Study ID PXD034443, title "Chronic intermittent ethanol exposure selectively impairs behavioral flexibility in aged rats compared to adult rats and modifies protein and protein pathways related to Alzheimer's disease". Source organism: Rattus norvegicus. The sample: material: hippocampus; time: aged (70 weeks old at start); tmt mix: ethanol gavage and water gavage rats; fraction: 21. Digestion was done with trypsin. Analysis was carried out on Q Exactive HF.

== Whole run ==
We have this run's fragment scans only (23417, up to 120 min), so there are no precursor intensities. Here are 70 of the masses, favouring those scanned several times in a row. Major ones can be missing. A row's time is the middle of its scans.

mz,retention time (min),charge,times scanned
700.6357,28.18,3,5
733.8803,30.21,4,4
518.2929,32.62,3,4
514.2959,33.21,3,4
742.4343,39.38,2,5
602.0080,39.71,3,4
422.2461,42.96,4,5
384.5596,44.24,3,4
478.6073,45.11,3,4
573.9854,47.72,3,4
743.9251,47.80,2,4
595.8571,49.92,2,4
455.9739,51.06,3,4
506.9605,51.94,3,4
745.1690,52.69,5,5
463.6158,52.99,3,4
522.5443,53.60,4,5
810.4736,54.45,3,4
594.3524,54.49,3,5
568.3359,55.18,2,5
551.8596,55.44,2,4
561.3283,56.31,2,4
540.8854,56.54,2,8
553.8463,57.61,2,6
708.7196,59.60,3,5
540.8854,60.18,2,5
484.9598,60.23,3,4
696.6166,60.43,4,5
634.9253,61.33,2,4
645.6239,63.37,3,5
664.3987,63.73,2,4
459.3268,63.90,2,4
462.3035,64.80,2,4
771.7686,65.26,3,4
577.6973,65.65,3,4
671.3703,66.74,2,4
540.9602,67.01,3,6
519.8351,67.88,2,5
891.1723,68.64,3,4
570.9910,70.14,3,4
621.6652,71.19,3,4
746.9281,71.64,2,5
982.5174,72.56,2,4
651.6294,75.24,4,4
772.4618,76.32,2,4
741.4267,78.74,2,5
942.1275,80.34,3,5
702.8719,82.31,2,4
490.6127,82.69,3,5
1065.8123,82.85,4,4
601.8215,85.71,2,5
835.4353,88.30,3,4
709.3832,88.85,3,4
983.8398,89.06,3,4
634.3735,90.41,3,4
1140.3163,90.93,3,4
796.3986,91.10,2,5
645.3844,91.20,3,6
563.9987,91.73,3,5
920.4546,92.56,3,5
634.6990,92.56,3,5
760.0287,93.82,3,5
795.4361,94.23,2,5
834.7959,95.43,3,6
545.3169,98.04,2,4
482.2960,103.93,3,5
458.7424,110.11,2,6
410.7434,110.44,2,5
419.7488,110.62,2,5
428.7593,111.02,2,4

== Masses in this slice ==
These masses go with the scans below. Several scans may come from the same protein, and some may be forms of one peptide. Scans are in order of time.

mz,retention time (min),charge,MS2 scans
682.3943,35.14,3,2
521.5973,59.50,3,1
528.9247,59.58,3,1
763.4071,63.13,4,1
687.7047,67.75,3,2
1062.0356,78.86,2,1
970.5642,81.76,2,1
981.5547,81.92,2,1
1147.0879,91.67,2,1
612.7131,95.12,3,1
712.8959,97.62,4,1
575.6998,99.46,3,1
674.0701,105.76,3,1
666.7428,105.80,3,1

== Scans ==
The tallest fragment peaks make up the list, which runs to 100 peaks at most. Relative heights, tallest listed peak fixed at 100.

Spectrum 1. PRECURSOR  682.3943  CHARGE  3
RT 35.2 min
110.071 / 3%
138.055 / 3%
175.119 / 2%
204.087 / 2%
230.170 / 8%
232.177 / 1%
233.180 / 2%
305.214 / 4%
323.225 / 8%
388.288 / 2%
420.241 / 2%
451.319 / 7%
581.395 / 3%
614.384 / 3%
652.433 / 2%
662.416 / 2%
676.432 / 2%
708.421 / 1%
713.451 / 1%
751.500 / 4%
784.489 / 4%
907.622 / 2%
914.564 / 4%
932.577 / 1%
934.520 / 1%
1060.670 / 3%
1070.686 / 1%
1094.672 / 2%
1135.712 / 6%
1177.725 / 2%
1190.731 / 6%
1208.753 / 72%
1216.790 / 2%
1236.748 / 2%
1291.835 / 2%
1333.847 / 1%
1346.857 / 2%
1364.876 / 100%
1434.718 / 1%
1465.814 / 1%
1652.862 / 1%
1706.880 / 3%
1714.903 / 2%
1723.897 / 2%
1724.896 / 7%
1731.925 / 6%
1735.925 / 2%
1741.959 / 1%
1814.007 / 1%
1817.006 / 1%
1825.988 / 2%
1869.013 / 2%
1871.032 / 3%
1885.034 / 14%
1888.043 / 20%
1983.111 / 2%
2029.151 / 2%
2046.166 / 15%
Assigned peaks:
mz,ion
451.319,y1 +K[TMTpro]
708.421,y3 +QE
420.241,b1 +[TMTpro]-D
1094.672,b4 +K[TMTpro]LE
1465.814,b7 +NEQ
305.214,tag ion
Putative peptide: [TMTpro]-DK[TMTpro]LENEQEK[TMTpro]
P(correct): 90%
Protein: PHD finger protein 14 (Phf14, A0A0G2K7P2)

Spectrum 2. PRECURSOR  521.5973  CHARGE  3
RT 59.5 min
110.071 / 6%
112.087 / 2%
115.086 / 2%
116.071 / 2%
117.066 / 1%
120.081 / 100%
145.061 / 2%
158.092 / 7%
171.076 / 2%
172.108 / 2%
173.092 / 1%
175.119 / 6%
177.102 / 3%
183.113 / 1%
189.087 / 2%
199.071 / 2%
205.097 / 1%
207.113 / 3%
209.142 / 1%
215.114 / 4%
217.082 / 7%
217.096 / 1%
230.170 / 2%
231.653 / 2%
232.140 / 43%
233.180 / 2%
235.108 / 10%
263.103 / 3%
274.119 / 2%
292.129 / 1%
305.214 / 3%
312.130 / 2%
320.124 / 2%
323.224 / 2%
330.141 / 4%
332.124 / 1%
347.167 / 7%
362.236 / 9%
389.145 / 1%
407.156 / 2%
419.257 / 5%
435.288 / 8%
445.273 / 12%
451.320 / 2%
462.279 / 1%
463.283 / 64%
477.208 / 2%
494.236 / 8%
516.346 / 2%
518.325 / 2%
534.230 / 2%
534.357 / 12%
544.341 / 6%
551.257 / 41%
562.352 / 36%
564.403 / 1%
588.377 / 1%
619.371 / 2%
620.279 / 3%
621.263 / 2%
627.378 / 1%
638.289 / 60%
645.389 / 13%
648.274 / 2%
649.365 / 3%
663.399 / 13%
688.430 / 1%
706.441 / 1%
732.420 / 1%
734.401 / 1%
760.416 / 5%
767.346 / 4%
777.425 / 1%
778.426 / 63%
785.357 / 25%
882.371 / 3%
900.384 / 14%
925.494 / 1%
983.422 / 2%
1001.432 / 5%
Assigned peaks:
mz,ion
175.119,y1 +R
232.140,y2 +G
347.167,y3 +D
494.236,y4 +F
551.257,y5 +G
638.289,y6 +S
785.357,y7 +F
900.384,y8 +D
1001.432,y9 +T
362.236,b1 +[TMTpro]-G
463.283,b2 +T
562.352,b3 +V
663.399,b4 +T
778.426,b5 +D
925.494,b6 +F
158.092,y1-NH3
215.114,y2-NH3
330.141,y3-NH3
477.208,y4-NH3
534.230,y5-NH3
620.279,y6-H2O
621.263,y6-NH3
767.346,y7-H2O
882.371,y8-H2O
983.422,y9-H2O
445.273,b2-H2O
544.341,b3-H2O
645.389,b4-H2O
760.416,b5-H2O
435.288,a2
534.357,a3
117.066,internal SG-CO
145.061,internal SG
177.102,internal GF-CO
189.087,internal TD-CO
199.071,internal TD-H2O
205.097,internal GF
207.113,internal FS-CO
217.082,internal TD
217.096,internal FS-H2O
235.108,internal FS
263.103,internal DF
274.119,internal FSG-H2O
292.129,internal FSG
320.124,internal GFD
407.156,internal DFSG
112.087,immonium R-NH3
120.081,immonium F
305.214,tag ion
Putative peptide: [TMTpro]-GTVTDFSGFDGR
P(correct): 99%
Protein: Annexin A5 (Anxa5, P14668)

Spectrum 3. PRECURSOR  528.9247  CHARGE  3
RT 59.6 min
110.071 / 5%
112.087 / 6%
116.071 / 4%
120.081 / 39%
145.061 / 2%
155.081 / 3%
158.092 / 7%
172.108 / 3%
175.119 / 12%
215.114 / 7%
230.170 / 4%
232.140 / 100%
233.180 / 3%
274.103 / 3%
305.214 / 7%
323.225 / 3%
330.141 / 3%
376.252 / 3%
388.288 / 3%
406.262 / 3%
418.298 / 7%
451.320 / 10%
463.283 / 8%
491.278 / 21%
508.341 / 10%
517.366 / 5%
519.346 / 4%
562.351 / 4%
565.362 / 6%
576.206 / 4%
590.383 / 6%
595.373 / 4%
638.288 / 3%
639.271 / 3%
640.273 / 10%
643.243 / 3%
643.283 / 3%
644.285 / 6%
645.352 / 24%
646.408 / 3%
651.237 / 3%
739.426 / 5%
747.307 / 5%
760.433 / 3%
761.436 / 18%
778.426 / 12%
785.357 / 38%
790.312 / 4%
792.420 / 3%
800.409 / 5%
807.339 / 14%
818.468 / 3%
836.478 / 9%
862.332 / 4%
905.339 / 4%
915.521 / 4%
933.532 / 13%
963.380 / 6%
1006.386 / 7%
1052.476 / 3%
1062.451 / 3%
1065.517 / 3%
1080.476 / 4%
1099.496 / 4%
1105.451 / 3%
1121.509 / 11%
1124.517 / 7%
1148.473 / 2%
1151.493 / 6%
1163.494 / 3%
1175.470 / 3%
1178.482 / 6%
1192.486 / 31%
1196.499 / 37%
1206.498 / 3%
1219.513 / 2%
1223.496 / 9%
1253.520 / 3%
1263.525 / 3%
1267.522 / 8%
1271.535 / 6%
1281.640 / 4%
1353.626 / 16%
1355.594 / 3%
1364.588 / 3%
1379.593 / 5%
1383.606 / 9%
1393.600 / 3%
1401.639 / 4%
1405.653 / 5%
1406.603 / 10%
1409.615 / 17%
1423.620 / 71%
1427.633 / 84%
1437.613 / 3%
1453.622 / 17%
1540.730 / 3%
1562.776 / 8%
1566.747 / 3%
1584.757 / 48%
Compared with scan 2, the neutral mass is about 21.98 Da heavier. The peaks in common include that scan's b2, b3, y1, y2, y6 and y7. Moved by the same mass: that scan's b5 to 800.409.
Assigned peaks:
mz,ion
175.119,y1 +R
232.140,y2 +G
638.288,y6
785.357,y7 +F
463.283,b2 +[TMTpro]-GT
562.351,b3 +V
800.409,b5 +TD[Cation:Na]
1353.626,b10
158.092,y1-NH3
215.114,y2-NH3
330.141,y3-NH3
905.339,y8-NH3
1006.386,y9-NH3
1105.451,y10-NH3
1206.498,y11-NH3
1584.757,p
112.087,immonium R-NH3
120.081,immonium F
305.214,tag ion
Putative peptide: [TMTpro]-GTVTDFSGFDGR, carrying a sodium ion in place of a proton (+21.982 Da) at an undetermined site
P(correct): 90%
Protein: Annexin A5 (Anxa5, P14668)

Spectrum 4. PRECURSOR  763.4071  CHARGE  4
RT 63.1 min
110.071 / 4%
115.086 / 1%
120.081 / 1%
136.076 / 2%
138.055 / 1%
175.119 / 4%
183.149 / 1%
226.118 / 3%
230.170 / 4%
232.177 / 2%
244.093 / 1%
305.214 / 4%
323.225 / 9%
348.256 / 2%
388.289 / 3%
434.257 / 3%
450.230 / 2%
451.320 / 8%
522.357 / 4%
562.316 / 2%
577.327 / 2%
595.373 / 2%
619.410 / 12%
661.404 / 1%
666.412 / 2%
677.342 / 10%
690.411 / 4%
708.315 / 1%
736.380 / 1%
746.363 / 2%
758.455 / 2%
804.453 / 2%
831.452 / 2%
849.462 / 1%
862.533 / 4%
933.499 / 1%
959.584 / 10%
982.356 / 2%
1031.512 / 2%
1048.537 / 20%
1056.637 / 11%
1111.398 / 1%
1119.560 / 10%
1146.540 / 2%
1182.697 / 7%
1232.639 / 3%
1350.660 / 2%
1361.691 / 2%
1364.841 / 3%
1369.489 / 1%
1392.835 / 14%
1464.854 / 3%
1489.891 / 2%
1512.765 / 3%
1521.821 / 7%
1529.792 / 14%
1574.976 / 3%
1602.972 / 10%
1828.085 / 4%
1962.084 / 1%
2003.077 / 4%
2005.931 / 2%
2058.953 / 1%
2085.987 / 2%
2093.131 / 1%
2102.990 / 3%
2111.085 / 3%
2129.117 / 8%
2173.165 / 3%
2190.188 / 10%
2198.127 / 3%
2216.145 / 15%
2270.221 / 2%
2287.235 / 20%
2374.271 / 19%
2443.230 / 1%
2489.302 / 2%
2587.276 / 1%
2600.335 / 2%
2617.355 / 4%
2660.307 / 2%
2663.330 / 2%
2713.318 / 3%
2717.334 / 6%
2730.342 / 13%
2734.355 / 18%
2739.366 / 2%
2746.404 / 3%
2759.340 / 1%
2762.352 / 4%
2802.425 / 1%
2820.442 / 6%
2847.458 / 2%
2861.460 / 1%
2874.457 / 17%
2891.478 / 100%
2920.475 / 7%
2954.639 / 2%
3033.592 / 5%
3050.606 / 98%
Assigned peaks:
mz,ion
175.119,y1 +R
450.230,y4 +TSS
708.315,y6 +EE
1048.537,y9 +AIR
1529.792,y14
1962.084,y15 +K[TMTpro]
2093.131,y16 +M
2190.188,y17 +P
2287.235,y18 +P
2374.271,y19 +S
2489.302,y20 +D
2617.355,y21 +Q
434.257,b1 +[TMTpro]-E
562.316,b2 +Q
677.342,b3 +D
1521.821,b8
2003.077,b13
1031.512,y9-NH3
1146.540,y10-NH3
1512.765,y14-NH3
2173.165,y17-NH3
2270.221,y18-NH3
2600.335,y21-NH3
746.363,b4-H2O
3050.606,p
661.404,internal PMK[TMTpro]
758.455,internal PPMK[TMTpro]
305.214,tag ion
Putative peptide: [TMTpro]-EQDSPPMK[TMTpro]PGVLDAIREETSSR
P(correct): 99%
Protein: Reticulon-1 (Rtn1, Q64548)

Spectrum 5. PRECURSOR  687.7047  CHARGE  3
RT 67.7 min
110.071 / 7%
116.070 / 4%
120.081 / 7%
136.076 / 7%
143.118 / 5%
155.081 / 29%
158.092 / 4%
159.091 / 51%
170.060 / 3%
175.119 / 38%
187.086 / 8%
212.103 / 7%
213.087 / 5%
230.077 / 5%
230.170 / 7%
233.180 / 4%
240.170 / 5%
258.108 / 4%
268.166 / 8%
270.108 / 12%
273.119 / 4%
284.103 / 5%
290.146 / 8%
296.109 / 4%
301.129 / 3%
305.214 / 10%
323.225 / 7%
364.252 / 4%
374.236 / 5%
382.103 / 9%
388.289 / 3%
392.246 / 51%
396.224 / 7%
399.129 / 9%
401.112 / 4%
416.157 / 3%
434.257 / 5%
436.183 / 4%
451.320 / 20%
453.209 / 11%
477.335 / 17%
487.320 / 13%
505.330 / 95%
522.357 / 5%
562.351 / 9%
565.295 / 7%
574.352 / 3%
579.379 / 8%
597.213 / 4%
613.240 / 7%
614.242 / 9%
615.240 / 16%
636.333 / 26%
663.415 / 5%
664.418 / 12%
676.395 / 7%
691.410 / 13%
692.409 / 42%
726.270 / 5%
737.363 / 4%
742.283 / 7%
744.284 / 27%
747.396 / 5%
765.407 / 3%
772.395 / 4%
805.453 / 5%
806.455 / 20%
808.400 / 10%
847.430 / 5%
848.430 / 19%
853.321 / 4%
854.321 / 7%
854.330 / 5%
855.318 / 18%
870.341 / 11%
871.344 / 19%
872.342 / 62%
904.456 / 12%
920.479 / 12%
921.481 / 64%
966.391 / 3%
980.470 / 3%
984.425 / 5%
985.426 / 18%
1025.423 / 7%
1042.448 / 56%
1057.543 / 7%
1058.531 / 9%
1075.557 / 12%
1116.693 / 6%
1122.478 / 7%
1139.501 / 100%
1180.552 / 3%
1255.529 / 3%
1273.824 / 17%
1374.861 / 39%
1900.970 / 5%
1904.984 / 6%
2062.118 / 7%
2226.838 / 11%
Assigned peaks: none
Putative peptide: unassigned

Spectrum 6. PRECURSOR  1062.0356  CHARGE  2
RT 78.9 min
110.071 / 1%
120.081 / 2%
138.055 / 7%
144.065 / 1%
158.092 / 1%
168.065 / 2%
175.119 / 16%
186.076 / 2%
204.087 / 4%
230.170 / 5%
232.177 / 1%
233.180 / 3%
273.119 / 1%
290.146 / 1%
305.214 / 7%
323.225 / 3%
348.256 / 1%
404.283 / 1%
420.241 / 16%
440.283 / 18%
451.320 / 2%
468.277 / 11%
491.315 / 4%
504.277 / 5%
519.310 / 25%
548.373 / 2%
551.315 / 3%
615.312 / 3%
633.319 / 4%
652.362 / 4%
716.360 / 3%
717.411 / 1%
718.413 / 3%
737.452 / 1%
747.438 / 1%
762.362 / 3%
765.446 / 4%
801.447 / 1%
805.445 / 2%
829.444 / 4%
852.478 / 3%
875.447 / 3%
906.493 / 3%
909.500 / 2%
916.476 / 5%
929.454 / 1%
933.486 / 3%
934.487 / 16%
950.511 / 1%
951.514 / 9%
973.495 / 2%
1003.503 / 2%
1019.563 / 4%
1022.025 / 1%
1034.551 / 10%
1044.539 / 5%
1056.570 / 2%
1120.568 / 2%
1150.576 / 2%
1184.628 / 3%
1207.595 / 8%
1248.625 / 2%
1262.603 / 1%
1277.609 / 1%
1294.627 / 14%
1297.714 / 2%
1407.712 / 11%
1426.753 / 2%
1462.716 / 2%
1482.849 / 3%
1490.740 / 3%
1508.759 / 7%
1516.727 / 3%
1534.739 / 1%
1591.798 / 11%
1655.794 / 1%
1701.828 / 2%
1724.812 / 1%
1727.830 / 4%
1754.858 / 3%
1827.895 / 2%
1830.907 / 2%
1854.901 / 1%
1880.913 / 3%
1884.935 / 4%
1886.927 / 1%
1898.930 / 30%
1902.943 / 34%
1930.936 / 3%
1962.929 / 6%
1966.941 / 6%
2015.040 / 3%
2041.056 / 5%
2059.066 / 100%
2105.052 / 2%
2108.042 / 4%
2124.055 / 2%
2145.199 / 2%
Assigned peaks:
mz,ion
175.119,y1 +R
290.146,y2 +D
504.277,y4 +TI
633.319,y5 +E
762.362,y6 +E
875.447,y7 +I
1003.503,y8 +Q
1150.576,y9 +F
1207.595,y10 +G
1294.627,y11 +S
1407.712,y12 +I
1508.759,y13 +T
1655.794,y14 +M[Oxidation]
468.277,b1 +[TMTpro]-Y
615.312,b2 +M[Oxidation]
716.360,b3 +T
829.444,b4 +I
916.476,b5 +S
973.495,b6 +G
1120.568,b7 +F
1248.625,b8 +Q
1490.740,b10 +IE
158.092,y1-NH3
273.119,y2-NH3
1277.609,y11-NH3
1591.798,y14-CH4SO
551.315,b2-CH4SO
652.362,b3-CH4SO
765.446,b4-CH4SO
852.478,b5-CH4SO
909.500,b6-CH4SO
1056.570,b7-CH4SO
1184.628,b8-CH4SO
1297.714,b9-CH4SO
1426.753,b10-CH4SO
1930.936,b14-H2O
440.283,a1
801.447,a4
120.081,immonium F
305.214,tag ion
Putative peptide: [TMTpro]-YM[Oxidation]TISGFQIEETIDR
P(correct): 99%
Protein: Annexin A5 (Anxa5, P14668)

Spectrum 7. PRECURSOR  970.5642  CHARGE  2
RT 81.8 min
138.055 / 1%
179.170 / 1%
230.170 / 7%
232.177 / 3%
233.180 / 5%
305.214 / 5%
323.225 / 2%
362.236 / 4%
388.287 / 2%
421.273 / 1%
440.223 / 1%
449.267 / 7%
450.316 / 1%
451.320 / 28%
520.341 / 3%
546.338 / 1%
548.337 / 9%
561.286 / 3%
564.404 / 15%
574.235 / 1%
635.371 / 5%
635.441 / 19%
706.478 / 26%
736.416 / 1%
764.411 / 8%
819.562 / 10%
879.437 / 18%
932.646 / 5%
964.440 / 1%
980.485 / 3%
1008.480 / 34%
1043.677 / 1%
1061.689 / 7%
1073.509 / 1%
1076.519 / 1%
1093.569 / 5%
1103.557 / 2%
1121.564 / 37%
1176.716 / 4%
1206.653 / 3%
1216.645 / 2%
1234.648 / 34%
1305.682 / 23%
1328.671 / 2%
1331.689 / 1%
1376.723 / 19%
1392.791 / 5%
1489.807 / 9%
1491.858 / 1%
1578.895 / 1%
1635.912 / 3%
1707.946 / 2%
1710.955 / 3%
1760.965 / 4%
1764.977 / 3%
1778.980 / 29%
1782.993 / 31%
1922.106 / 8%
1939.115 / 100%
Assigned peaks:
mz,ion
451.320,y1 +K[TMTpro]
564.404,y2 +I
635.441,y3 +A
706.478,y4 +A
819.562,y5 +I
932.646,y6 +L
1061.689,y7 +E
1176.716,y8 +D
1392.791,y10 +SE
1491.858,y11 +V
1578.895,y12 +S
362.236,b1 +[TMTpro]-G
449.267,b2 +S
548.337,b3 +V
635.371,b4 +S
764.411,b5 +E
879.437,b6 +D
1008.480,b7 +E
1121.564,b8 +L
1234.648,b9 +I
1305.682,b10 +A
1376.723,b11 +A
1489.807,b12 +I
1043.677,y7-H2O
1103.557,b8-H2O
1216.645,b9-H2O
421.273,a2
520.341,a3
736.416,a5
980.485,a7
1093.569,a8
1206.653,a9
305.214,tag ion
Putative peptide: [TMTpro]-GSVSEDELIAAIK[TMTpro]
P(correct): 99%
Protein: Reticulon-1 (Rtn1, Q64548)

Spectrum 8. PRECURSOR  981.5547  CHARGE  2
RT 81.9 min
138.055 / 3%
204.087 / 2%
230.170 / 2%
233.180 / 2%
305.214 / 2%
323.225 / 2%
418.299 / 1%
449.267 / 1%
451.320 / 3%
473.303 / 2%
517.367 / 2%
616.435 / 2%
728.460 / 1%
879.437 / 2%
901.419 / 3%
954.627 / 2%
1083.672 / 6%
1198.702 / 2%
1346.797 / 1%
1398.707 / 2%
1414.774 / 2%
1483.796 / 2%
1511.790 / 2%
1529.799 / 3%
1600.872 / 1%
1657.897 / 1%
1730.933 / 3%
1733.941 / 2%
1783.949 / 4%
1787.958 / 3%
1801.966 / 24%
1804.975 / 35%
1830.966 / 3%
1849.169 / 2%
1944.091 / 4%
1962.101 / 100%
Assigned peaks: none
Putative peptide: unassigned

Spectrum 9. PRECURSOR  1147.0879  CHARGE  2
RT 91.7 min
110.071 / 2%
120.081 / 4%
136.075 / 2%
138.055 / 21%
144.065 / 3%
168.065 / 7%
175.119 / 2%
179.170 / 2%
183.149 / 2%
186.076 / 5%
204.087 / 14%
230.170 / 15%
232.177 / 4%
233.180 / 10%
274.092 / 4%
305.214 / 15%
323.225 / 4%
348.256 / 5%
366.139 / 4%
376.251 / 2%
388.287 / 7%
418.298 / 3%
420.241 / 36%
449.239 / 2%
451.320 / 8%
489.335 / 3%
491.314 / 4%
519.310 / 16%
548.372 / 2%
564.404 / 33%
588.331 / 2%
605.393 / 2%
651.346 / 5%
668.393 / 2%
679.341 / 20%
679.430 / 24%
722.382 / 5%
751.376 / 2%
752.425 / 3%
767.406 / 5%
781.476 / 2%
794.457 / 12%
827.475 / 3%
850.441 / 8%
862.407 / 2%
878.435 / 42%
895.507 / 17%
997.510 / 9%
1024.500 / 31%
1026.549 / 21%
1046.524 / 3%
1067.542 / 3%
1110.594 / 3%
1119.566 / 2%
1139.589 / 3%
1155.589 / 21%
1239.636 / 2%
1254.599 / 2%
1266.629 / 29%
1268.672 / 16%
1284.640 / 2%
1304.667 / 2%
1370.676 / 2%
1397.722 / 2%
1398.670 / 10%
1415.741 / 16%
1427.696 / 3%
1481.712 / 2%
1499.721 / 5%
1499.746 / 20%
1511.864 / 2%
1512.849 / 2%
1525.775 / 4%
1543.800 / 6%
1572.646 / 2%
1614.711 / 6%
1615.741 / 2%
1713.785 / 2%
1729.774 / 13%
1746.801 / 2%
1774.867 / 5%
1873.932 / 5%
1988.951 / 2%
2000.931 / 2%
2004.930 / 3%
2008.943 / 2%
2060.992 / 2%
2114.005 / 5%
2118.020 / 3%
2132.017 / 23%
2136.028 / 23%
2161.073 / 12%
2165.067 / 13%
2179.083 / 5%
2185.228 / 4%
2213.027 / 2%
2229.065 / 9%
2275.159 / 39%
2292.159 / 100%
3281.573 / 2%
Assigned peaks:
mz,ion
564.404,y2 +K[TMTpro]L
679.430,y3 +D
794.457,y4 +D
895.507,y5 +T
1026.549,y6 +M
1155.589,y7 +E
1268.672,y8 +L
1415.741,y9 +F
1543.800,y10 +Q
1774.867,y12 +C[Carbamidomethyl]A
1873.932,y13 +V
420.241,b1 +[TMTpro]-D
519.310,b2 +V
679.341,b3 +C[Carbamidomethyl]
878.435,b5 +AQ
1398.670,b9
1499.721,b10 +T
1729.774,b12 +DD
1397.722,y9-H2O
1525.775,y10-H2O
1481.712,b10-H2O
491.314,a2
651.346,a3
850.441,a5
1370.676,a9
120.081,immonium F
305.214,tag ion
Putative peptide: [TMTpro]-DVC[Carbamidomethyl]AQFLEMTDDK[TMTpro]L
P(correct): 99%
Protein: WD repeat domain phosphoinositide-interacting protein 3 (Wdr45b, Q2MCP5)

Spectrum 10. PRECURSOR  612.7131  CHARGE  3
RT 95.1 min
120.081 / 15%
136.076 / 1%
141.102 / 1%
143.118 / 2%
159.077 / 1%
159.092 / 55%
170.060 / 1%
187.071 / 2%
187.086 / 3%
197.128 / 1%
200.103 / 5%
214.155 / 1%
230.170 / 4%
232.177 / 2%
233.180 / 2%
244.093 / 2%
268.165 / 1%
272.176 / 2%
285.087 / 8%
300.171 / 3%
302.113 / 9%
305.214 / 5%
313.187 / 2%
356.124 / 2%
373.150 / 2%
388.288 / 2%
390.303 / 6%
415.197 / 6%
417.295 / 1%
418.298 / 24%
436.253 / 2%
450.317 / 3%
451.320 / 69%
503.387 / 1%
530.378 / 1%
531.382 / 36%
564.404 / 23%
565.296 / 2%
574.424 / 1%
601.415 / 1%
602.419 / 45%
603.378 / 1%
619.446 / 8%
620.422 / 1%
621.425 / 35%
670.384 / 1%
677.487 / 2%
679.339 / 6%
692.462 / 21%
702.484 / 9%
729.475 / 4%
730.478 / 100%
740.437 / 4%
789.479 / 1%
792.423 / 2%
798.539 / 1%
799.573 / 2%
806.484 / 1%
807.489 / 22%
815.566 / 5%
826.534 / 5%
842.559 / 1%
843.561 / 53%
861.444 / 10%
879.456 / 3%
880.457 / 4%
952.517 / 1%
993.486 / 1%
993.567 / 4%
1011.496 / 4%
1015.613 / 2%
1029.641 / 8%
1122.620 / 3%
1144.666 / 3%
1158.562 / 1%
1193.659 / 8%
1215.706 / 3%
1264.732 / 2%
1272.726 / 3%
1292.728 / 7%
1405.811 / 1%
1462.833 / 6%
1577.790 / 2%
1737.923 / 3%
Assigned peaks:
mz,ion
451.320,y1 +K[TMTpro]
564.404,y2 +I
621.425,y3 +G
692.462,y4 +A
807.489,y5 +D
993.567,y6 +W
418.298,b1 +[TMTpro]-I
531.382,b2 +I
602.419,b3 +A
730.478,b4 +Q
843.561,b5 +L
1029.641,b6 +W
1144.666,b7 +D
1215.706,b8 +A
1272.726,b9 +G
789.479,y5-H2O
826.534,b5-NH3
390.303,a1
503.387,a2
574.424,a3
702.484,a4
815.566,a5
159.077,internal DA-CO
187.071,internal DA
200.103,internal AQ
244.093,internal DAG
272.176,internal LW-CO
300.171,internal LW
302.113,internal WD
313.187,internal IAQ
373.150,internal WDA
415.197,internal LWD
159.092,immonium W
305.214,tag ion
Putative peptide: [TMTpro]-IIAQLWDAGIK[TMTpro]
P(correct): 99%
Protein: histidine--tRNA ligase (Hars2, F1M9C9)

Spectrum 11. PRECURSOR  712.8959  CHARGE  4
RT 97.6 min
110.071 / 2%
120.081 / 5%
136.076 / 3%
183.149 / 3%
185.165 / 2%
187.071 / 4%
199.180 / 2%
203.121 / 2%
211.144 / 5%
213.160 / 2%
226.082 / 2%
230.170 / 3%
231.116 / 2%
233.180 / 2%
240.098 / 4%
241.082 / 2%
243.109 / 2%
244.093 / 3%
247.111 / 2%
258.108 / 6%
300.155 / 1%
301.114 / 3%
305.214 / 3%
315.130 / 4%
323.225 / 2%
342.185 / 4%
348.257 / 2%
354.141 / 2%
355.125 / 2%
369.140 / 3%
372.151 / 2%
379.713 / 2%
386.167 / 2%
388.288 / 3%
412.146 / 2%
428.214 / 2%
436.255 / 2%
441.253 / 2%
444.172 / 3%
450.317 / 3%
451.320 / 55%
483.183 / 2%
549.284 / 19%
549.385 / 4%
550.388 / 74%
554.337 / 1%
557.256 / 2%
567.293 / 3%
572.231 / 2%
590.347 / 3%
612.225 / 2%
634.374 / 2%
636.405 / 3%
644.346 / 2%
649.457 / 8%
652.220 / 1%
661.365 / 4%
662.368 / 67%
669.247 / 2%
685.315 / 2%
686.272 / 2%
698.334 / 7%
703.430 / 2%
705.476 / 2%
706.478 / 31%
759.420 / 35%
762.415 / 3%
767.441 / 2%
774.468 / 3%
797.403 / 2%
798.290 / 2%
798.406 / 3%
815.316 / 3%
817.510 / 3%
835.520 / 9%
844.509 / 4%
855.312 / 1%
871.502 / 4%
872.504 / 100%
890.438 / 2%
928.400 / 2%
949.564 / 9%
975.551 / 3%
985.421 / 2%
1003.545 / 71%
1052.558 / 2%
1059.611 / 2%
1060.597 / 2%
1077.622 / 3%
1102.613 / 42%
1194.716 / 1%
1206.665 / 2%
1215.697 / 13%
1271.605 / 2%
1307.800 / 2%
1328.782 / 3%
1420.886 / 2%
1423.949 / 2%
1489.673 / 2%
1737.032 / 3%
Assigned peaks:
mz,ion
451.320,y1 +K[TMTpro]
550.388,y2 +V
649.457,y3 +V
706.478,y4 +G
835.520,y5 +E
949.564,y6 +N
1077.622,y7 +Q
1206.665,y8 +E
549.284,b2 +[TMTpro]-ED
662.368,b3 +I
759.420,b4 +P
872.504,b5 +L
1003.545,b6 +M
1102.613,b7 +V
1215.697,b8 +I
1328.782,b9 +I
817.510,y5-H2O
1059.611,y7-H2O
1060.597,y7-NH3
634.374,a3
844.509,a5
975.551,a6
183.149,internal IP-CO
185.165,internal VI-CO
187.071,internal GE
203.121,internal MV-CO
211.144,internal IP
213.160,internal VI
226.082,internal NE-H2O
231.116,internal MV
240.098,internal EQ-H2O
243.109,internal QN
244.093,internal NE
258.108,internal EQ
300.155,internal IGE
301.114,internal NEG
315.130,internal GEQ
342.185,internal PLM
354.141,internal EQN-H2O
372.151,internal EQN
386.167,internal QEQ
428.214,internal IGEQ
441.253,internal PLMV
444.172,internal GEQE
554.337,internal PLMVI
305.214,tag ion
Putative peptide: [TMTpro]-EDIPLMVIIGEQEQNEGVVK[TMTpro]
P(correct): 99%
Protein: histidine--tRNA ligase (Hars2, F1M9C9)

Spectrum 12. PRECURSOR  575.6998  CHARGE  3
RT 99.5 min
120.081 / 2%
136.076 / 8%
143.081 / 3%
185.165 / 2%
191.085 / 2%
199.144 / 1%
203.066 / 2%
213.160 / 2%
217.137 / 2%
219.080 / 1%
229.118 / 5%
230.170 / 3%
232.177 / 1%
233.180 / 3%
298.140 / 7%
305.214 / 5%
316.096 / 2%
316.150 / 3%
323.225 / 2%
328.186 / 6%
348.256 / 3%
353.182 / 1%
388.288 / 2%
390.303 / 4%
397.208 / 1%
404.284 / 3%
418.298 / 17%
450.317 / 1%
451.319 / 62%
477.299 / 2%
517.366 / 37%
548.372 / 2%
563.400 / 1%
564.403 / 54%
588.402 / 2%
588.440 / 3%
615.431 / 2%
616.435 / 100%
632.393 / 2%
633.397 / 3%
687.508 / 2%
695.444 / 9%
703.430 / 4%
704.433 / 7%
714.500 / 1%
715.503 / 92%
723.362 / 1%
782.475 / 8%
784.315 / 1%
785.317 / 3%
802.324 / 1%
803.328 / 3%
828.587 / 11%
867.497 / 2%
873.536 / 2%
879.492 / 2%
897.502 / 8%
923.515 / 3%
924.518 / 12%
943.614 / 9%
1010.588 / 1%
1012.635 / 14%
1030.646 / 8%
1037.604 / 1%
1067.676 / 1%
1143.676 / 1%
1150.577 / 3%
Assigned peaks:
mz,ion
451.319,y1 +K[TMTpro]
564.403,y2 +I
695.444,y3 +M
782.475,y4 +S
897.502,y5 +D
1010.588,y6 +L
418.298,b1 +[TMTpro]-I
517.366,b2 +V
616.435,b3 +V
715.503,b4 +V
828.587,b5 +L
943.614,b6 +D
1030.646,b7 +S
879.492,y5-H2O
1012.635,b7-H2O
1143.676,b8-H2O
390.303,a1
588.440,a3
687.508,a4
185.165,internal VL-CO
191.085,internal SM-CO
199.144,internal VV
203.066,internal DS
213.160,internal VL
219.080,internal SM
229.118,internal LD
298.140,internal LDS-H2O
316.150,internal LDS
328.186,internal VLD
305.214,tag ion
Putative peptide: [TMTpro]-IVVVLDSMIK[TMTpro]
P(correct): 99%
Protein: WD repeat domain phosphoinositide-interacting protein 3 (Wdr45b, Q2MCP5)

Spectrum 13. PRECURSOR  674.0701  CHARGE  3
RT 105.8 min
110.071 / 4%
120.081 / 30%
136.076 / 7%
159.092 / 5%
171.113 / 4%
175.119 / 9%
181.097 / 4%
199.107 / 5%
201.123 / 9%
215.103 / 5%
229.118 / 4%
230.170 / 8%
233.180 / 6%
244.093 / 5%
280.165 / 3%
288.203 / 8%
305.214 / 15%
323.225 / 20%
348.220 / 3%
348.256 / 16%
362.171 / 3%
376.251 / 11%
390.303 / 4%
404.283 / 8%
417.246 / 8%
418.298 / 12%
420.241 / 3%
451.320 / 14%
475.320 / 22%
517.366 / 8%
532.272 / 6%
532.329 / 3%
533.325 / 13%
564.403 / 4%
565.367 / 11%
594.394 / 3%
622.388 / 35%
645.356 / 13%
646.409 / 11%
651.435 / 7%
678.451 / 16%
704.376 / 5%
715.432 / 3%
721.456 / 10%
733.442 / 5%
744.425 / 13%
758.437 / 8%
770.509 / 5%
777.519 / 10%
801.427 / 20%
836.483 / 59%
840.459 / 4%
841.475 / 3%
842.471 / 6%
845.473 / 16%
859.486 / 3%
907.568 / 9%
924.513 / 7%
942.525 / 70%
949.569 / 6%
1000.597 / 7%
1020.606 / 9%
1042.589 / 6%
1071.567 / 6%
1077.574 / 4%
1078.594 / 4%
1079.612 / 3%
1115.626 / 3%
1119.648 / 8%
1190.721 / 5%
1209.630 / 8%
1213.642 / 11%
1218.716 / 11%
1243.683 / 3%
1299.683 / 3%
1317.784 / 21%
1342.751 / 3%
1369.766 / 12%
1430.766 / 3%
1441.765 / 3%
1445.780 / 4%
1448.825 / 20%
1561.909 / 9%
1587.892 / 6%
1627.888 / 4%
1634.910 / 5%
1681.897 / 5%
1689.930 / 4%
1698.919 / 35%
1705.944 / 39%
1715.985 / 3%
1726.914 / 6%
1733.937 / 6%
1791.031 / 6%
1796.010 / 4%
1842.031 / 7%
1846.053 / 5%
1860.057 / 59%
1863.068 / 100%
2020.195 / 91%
Assigned peaks:
mz,ion
451.320,y1 +K[TMTpro]
564.403,y2 +L
651.435,y3 +S
1000.597,y6 +LVD[Cation:Na]
1115.626,y7 +D
1243.683,y8 +Q
1342.751,y9 +V
418.298,b1 +[TMTpro]-L
565.367,b2 +F
678.451,b3 +L
777.519,b4 +V
1020.606,b6 +QD
1369.766,b9 +LVD[Cation:Na]
390.303,a1
2020.195,p
120.081,immonium F
305.214,tag ion
Putative peptide: [TMTpro]-LFLVQDLVDSLK[TMTpro] with a sodium ion in place of a proton (+21.982 Da); the site is not settled
P(correct): 40%
Other possibilities: something unlisted 60%
Protein: Reticulon-1 (Rtn1, Q64548), if the peptide is right

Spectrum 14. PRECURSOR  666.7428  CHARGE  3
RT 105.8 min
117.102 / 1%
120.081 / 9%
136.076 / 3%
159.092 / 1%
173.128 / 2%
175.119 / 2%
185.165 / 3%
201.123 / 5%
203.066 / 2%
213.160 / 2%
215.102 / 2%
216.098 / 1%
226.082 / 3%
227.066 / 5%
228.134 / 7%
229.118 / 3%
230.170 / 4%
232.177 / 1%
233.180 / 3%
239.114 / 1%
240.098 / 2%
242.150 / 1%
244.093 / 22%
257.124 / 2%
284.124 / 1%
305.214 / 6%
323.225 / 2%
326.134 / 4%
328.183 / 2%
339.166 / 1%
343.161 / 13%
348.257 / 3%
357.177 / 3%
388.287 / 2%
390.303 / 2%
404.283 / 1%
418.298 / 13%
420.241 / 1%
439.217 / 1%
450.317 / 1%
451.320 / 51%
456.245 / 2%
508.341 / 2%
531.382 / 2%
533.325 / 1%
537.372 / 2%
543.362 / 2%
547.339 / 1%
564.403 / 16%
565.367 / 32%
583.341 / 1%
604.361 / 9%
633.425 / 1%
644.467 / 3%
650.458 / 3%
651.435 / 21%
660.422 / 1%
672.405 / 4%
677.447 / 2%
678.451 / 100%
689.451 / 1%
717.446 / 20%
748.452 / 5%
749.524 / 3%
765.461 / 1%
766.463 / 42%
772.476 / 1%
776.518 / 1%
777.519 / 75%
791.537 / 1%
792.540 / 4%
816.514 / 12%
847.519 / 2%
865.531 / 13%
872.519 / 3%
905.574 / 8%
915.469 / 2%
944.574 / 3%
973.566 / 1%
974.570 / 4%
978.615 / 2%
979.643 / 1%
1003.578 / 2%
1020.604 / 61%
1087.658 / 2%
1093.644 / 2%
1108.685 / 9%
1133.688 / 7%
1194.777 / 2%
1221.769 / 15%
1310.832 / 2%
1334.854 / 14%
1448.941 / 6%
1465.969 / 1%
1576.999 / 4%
Assigned peaks:
mz,ion
451.320,y1 +K[TMTpro]
564.403,y2 +L
651.435,y3 +S
766.463,y4 +D
865.531,y5 +V
978.615,y6 +L
1093.644,y7 +D
418.298,b1 +[TMTpro]-L
565.367,b2 +F
678.451,b3 +L
777.519,b4 +V
905.574,b5 +Q
1020.604,b6 +D
1133.688,b7 +L
633.425,y3-H2O
748.452,y4-H2O
847.519,y5-H2O
1003.578,b6-NH3
390.303,a1
537.372,a2
650.458,a3
749.524,a4
173.128,internal SL-CO
185.165,internal LV-CO
201.123,internal SL
203.066,internal DS
213.160,internal LV
215.102,internal VD
216.098,internal QD-CO
228.134,internal VQ
229.118,internal DL
244.093,internal QD
343.161,internal VQD
357.177,internal QDL
456.245,internal LVQD
120.081,immonium F
305.214,tag ion
Putative peptide: [TMTpro]-LFLVQDLVDSLK[TMTpro]
P(correct): 99%
Protein: Reticulon-1 (Rtn1, Q64548)

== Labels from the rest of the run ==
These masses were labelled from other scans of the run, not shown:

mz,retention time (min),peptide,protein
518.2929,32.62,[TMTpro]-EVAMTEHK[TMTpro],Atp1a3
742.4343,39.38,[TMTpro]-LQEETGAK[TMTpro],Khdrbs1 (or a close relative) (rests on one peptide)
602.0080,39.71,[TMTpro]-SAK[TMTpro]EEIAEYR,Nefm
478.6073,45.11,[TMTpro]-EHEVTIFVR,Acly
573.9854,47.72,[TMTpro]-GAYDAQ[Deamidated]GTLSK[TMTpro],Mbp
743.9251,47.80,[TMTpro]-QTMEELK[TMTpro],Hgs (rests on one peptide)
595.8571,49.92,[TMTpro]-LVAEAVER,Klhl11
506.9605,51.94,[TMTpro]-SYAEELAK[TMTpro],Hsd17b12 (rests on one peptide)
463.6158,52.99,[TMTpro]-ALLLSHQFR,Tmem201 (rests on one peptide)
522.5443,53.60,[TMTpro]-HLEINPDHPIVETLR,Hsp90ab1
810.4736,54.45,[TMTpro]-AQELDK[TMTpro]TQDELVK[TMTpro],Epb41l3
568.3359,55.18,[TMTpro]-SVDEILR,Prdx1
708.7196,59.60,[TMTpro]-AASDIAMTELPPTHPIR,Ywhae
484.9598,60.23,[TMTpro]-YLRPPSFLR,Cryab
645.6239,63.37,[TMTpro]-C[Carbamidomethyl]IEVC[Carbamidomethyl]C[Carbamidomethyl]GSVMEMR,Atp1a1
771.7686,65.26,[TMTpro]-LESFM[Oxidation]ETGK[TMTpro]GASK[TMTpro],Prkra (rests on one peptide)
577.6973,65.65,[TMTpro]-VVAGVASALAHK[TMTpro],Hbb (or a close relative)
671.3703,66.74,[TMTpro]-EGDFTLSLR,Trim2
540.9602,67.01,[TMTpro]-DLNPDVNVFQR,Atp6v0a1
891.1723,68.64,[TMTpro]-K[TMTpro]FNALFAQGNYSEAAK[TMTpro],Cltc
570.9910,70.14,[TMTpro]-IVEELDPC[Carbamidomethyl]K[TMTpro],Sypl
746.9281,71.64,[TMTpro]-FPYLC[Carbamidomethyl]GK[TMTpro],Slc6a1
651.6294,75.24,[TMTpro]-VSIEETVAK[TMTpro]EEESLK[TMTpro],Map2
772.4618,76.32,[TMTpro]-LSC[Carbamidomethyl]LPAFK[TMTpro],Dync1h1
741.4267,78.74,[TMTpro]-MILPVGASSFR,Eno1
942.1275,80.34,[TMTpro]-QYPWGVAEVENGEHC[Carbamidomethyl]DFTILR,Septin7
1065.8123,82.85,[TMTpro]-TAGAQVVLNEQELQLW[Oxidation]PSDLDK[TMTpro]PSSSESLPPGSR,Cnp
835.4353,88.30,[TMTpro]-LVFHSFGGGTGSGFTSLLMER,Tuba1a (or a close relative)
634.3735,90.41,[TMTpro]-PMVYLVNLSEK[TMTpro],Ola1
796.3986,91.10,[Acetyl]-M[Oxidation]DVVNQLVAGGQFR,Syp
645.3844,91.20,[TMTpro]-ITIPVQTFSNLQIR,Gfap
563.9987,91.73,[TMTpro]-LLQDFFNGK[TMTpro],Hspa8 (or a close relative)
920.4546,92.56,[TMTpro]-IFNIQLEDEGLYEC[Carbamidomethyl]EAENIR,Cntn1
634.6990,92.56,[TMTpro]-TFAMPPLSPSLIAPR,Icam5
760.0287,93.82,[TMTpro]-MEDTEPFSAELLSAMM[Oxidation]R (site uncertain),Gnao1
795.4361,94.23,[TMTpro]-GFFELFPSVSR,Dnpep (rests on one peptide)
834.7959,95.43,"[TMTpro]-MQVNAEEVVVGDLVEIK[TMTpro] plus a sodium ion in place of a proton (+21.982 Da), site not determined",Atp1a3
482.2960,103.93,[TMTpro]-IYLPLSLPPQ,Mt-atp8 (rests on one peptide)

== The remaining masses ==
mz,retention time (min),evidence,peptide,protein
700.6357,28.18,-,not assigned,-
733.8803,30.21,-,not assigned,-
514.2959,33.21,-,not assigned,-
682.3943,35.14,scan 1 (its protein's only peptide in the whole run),[TMTpro]-DK[TMTpro]LENEQEK[TMTpro],Phf14 (rests on one peptide)
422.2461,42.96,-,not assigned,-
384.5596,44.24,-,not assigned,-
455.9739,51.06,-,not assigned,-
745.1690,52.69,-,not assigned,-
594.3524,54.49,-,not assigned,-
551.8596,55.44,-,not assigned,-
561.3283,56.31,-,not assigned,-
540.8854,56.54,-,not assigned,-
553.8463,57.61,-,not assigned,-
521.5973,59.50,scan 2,[TMTpro]-GTVTDFSGFDGR,Anxa5
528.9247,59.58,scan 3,[TMTpro]-GTVTDFSGFDGR with a sodium ion in place of a proton (+21.982 Da); the site is not settled,Anxa5
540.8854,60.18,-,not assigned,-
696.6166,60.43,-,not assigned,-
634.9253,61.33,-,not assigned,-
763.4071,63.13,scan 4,[TMTpro]-EQDSPPMK[TMTpro]PGVLDAIREETSSR,Rtn1
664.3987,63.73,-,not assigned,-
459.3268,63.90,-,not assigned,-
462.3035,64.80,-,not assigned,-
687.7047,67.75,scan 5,not assigned,-
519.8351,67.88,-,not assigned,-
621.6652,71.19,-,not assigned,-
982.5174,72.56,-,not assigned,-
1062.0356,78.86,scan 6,[TMTpro]-YM[Oxidation]TISGFQIEETIDR,Anxa5
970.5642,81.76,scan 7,[TMTpro]-GSVSEDELIAAIK[TMTpro],Rtn1
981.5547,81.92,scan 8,not assigned,-
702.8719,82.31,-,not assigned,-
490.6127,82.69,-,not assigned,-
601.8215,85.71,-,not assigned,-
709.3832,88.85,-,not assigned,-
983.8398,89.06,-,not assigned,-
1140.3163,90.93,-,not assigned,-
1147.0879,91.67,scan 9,[TMTpro]-DVC[Carbamidomethyl]AQFLEMTDDK[TMTpro]L,Wdr45b
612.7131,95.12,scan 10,[TMTpro]-IIAQLWDAGIK[TMTpro],Hars2
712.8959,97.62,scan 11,[TMTpro]-EDIPLMVIIGEQEQNEGVVK[TMTpro],Hars2
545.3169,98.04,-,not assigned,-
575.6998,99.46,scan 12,[TMTpro]-IVVVLDSMIK[TMTpro],Wdr45b
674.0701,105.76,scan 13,"[TMTpro]-LFLVQDLVDSLK[TMTpro] and a sodium ion in place of a proton (+21.982 Da), position not fixed by the fragments (only a guess)","Rtn1, if the peptide is right"
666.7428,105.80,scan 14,[TMTpro]-LFLVQDLVDSLK[TMTpro],Rtn1
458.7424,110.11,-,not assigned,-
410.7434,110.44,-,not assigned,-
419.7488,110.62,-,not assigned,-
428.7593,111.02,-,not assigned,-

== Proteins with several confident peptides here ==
- Scans 2, 3 and 6: 2 peptides of Annexin A5 (Anxa5, P14668). These scans cover residues 5-16 and 211-225 of its 319 residues.
- Scans 4, 7 and 14: 3 peptides of Reticulon-1 (Rtn1, Q64548). These scans cover residues 347-359, 482-503 and 694-705 of its 777 residues. Scan 13 may belong here too.
- Scans 9 and 12: 2 peptides of WD repeat domain phosphoinositide-interacting protein 3 (Wdr45b, Q2MCP5). These scans cover residues 112-121 and 331-344 of its 344 residues.
- Scans 10 and 11: 2 peptides of histidine--tRNA ligase (Hars2, F1M9C9). These scans cover residues 429-439 and 460-479 of its 507 residues.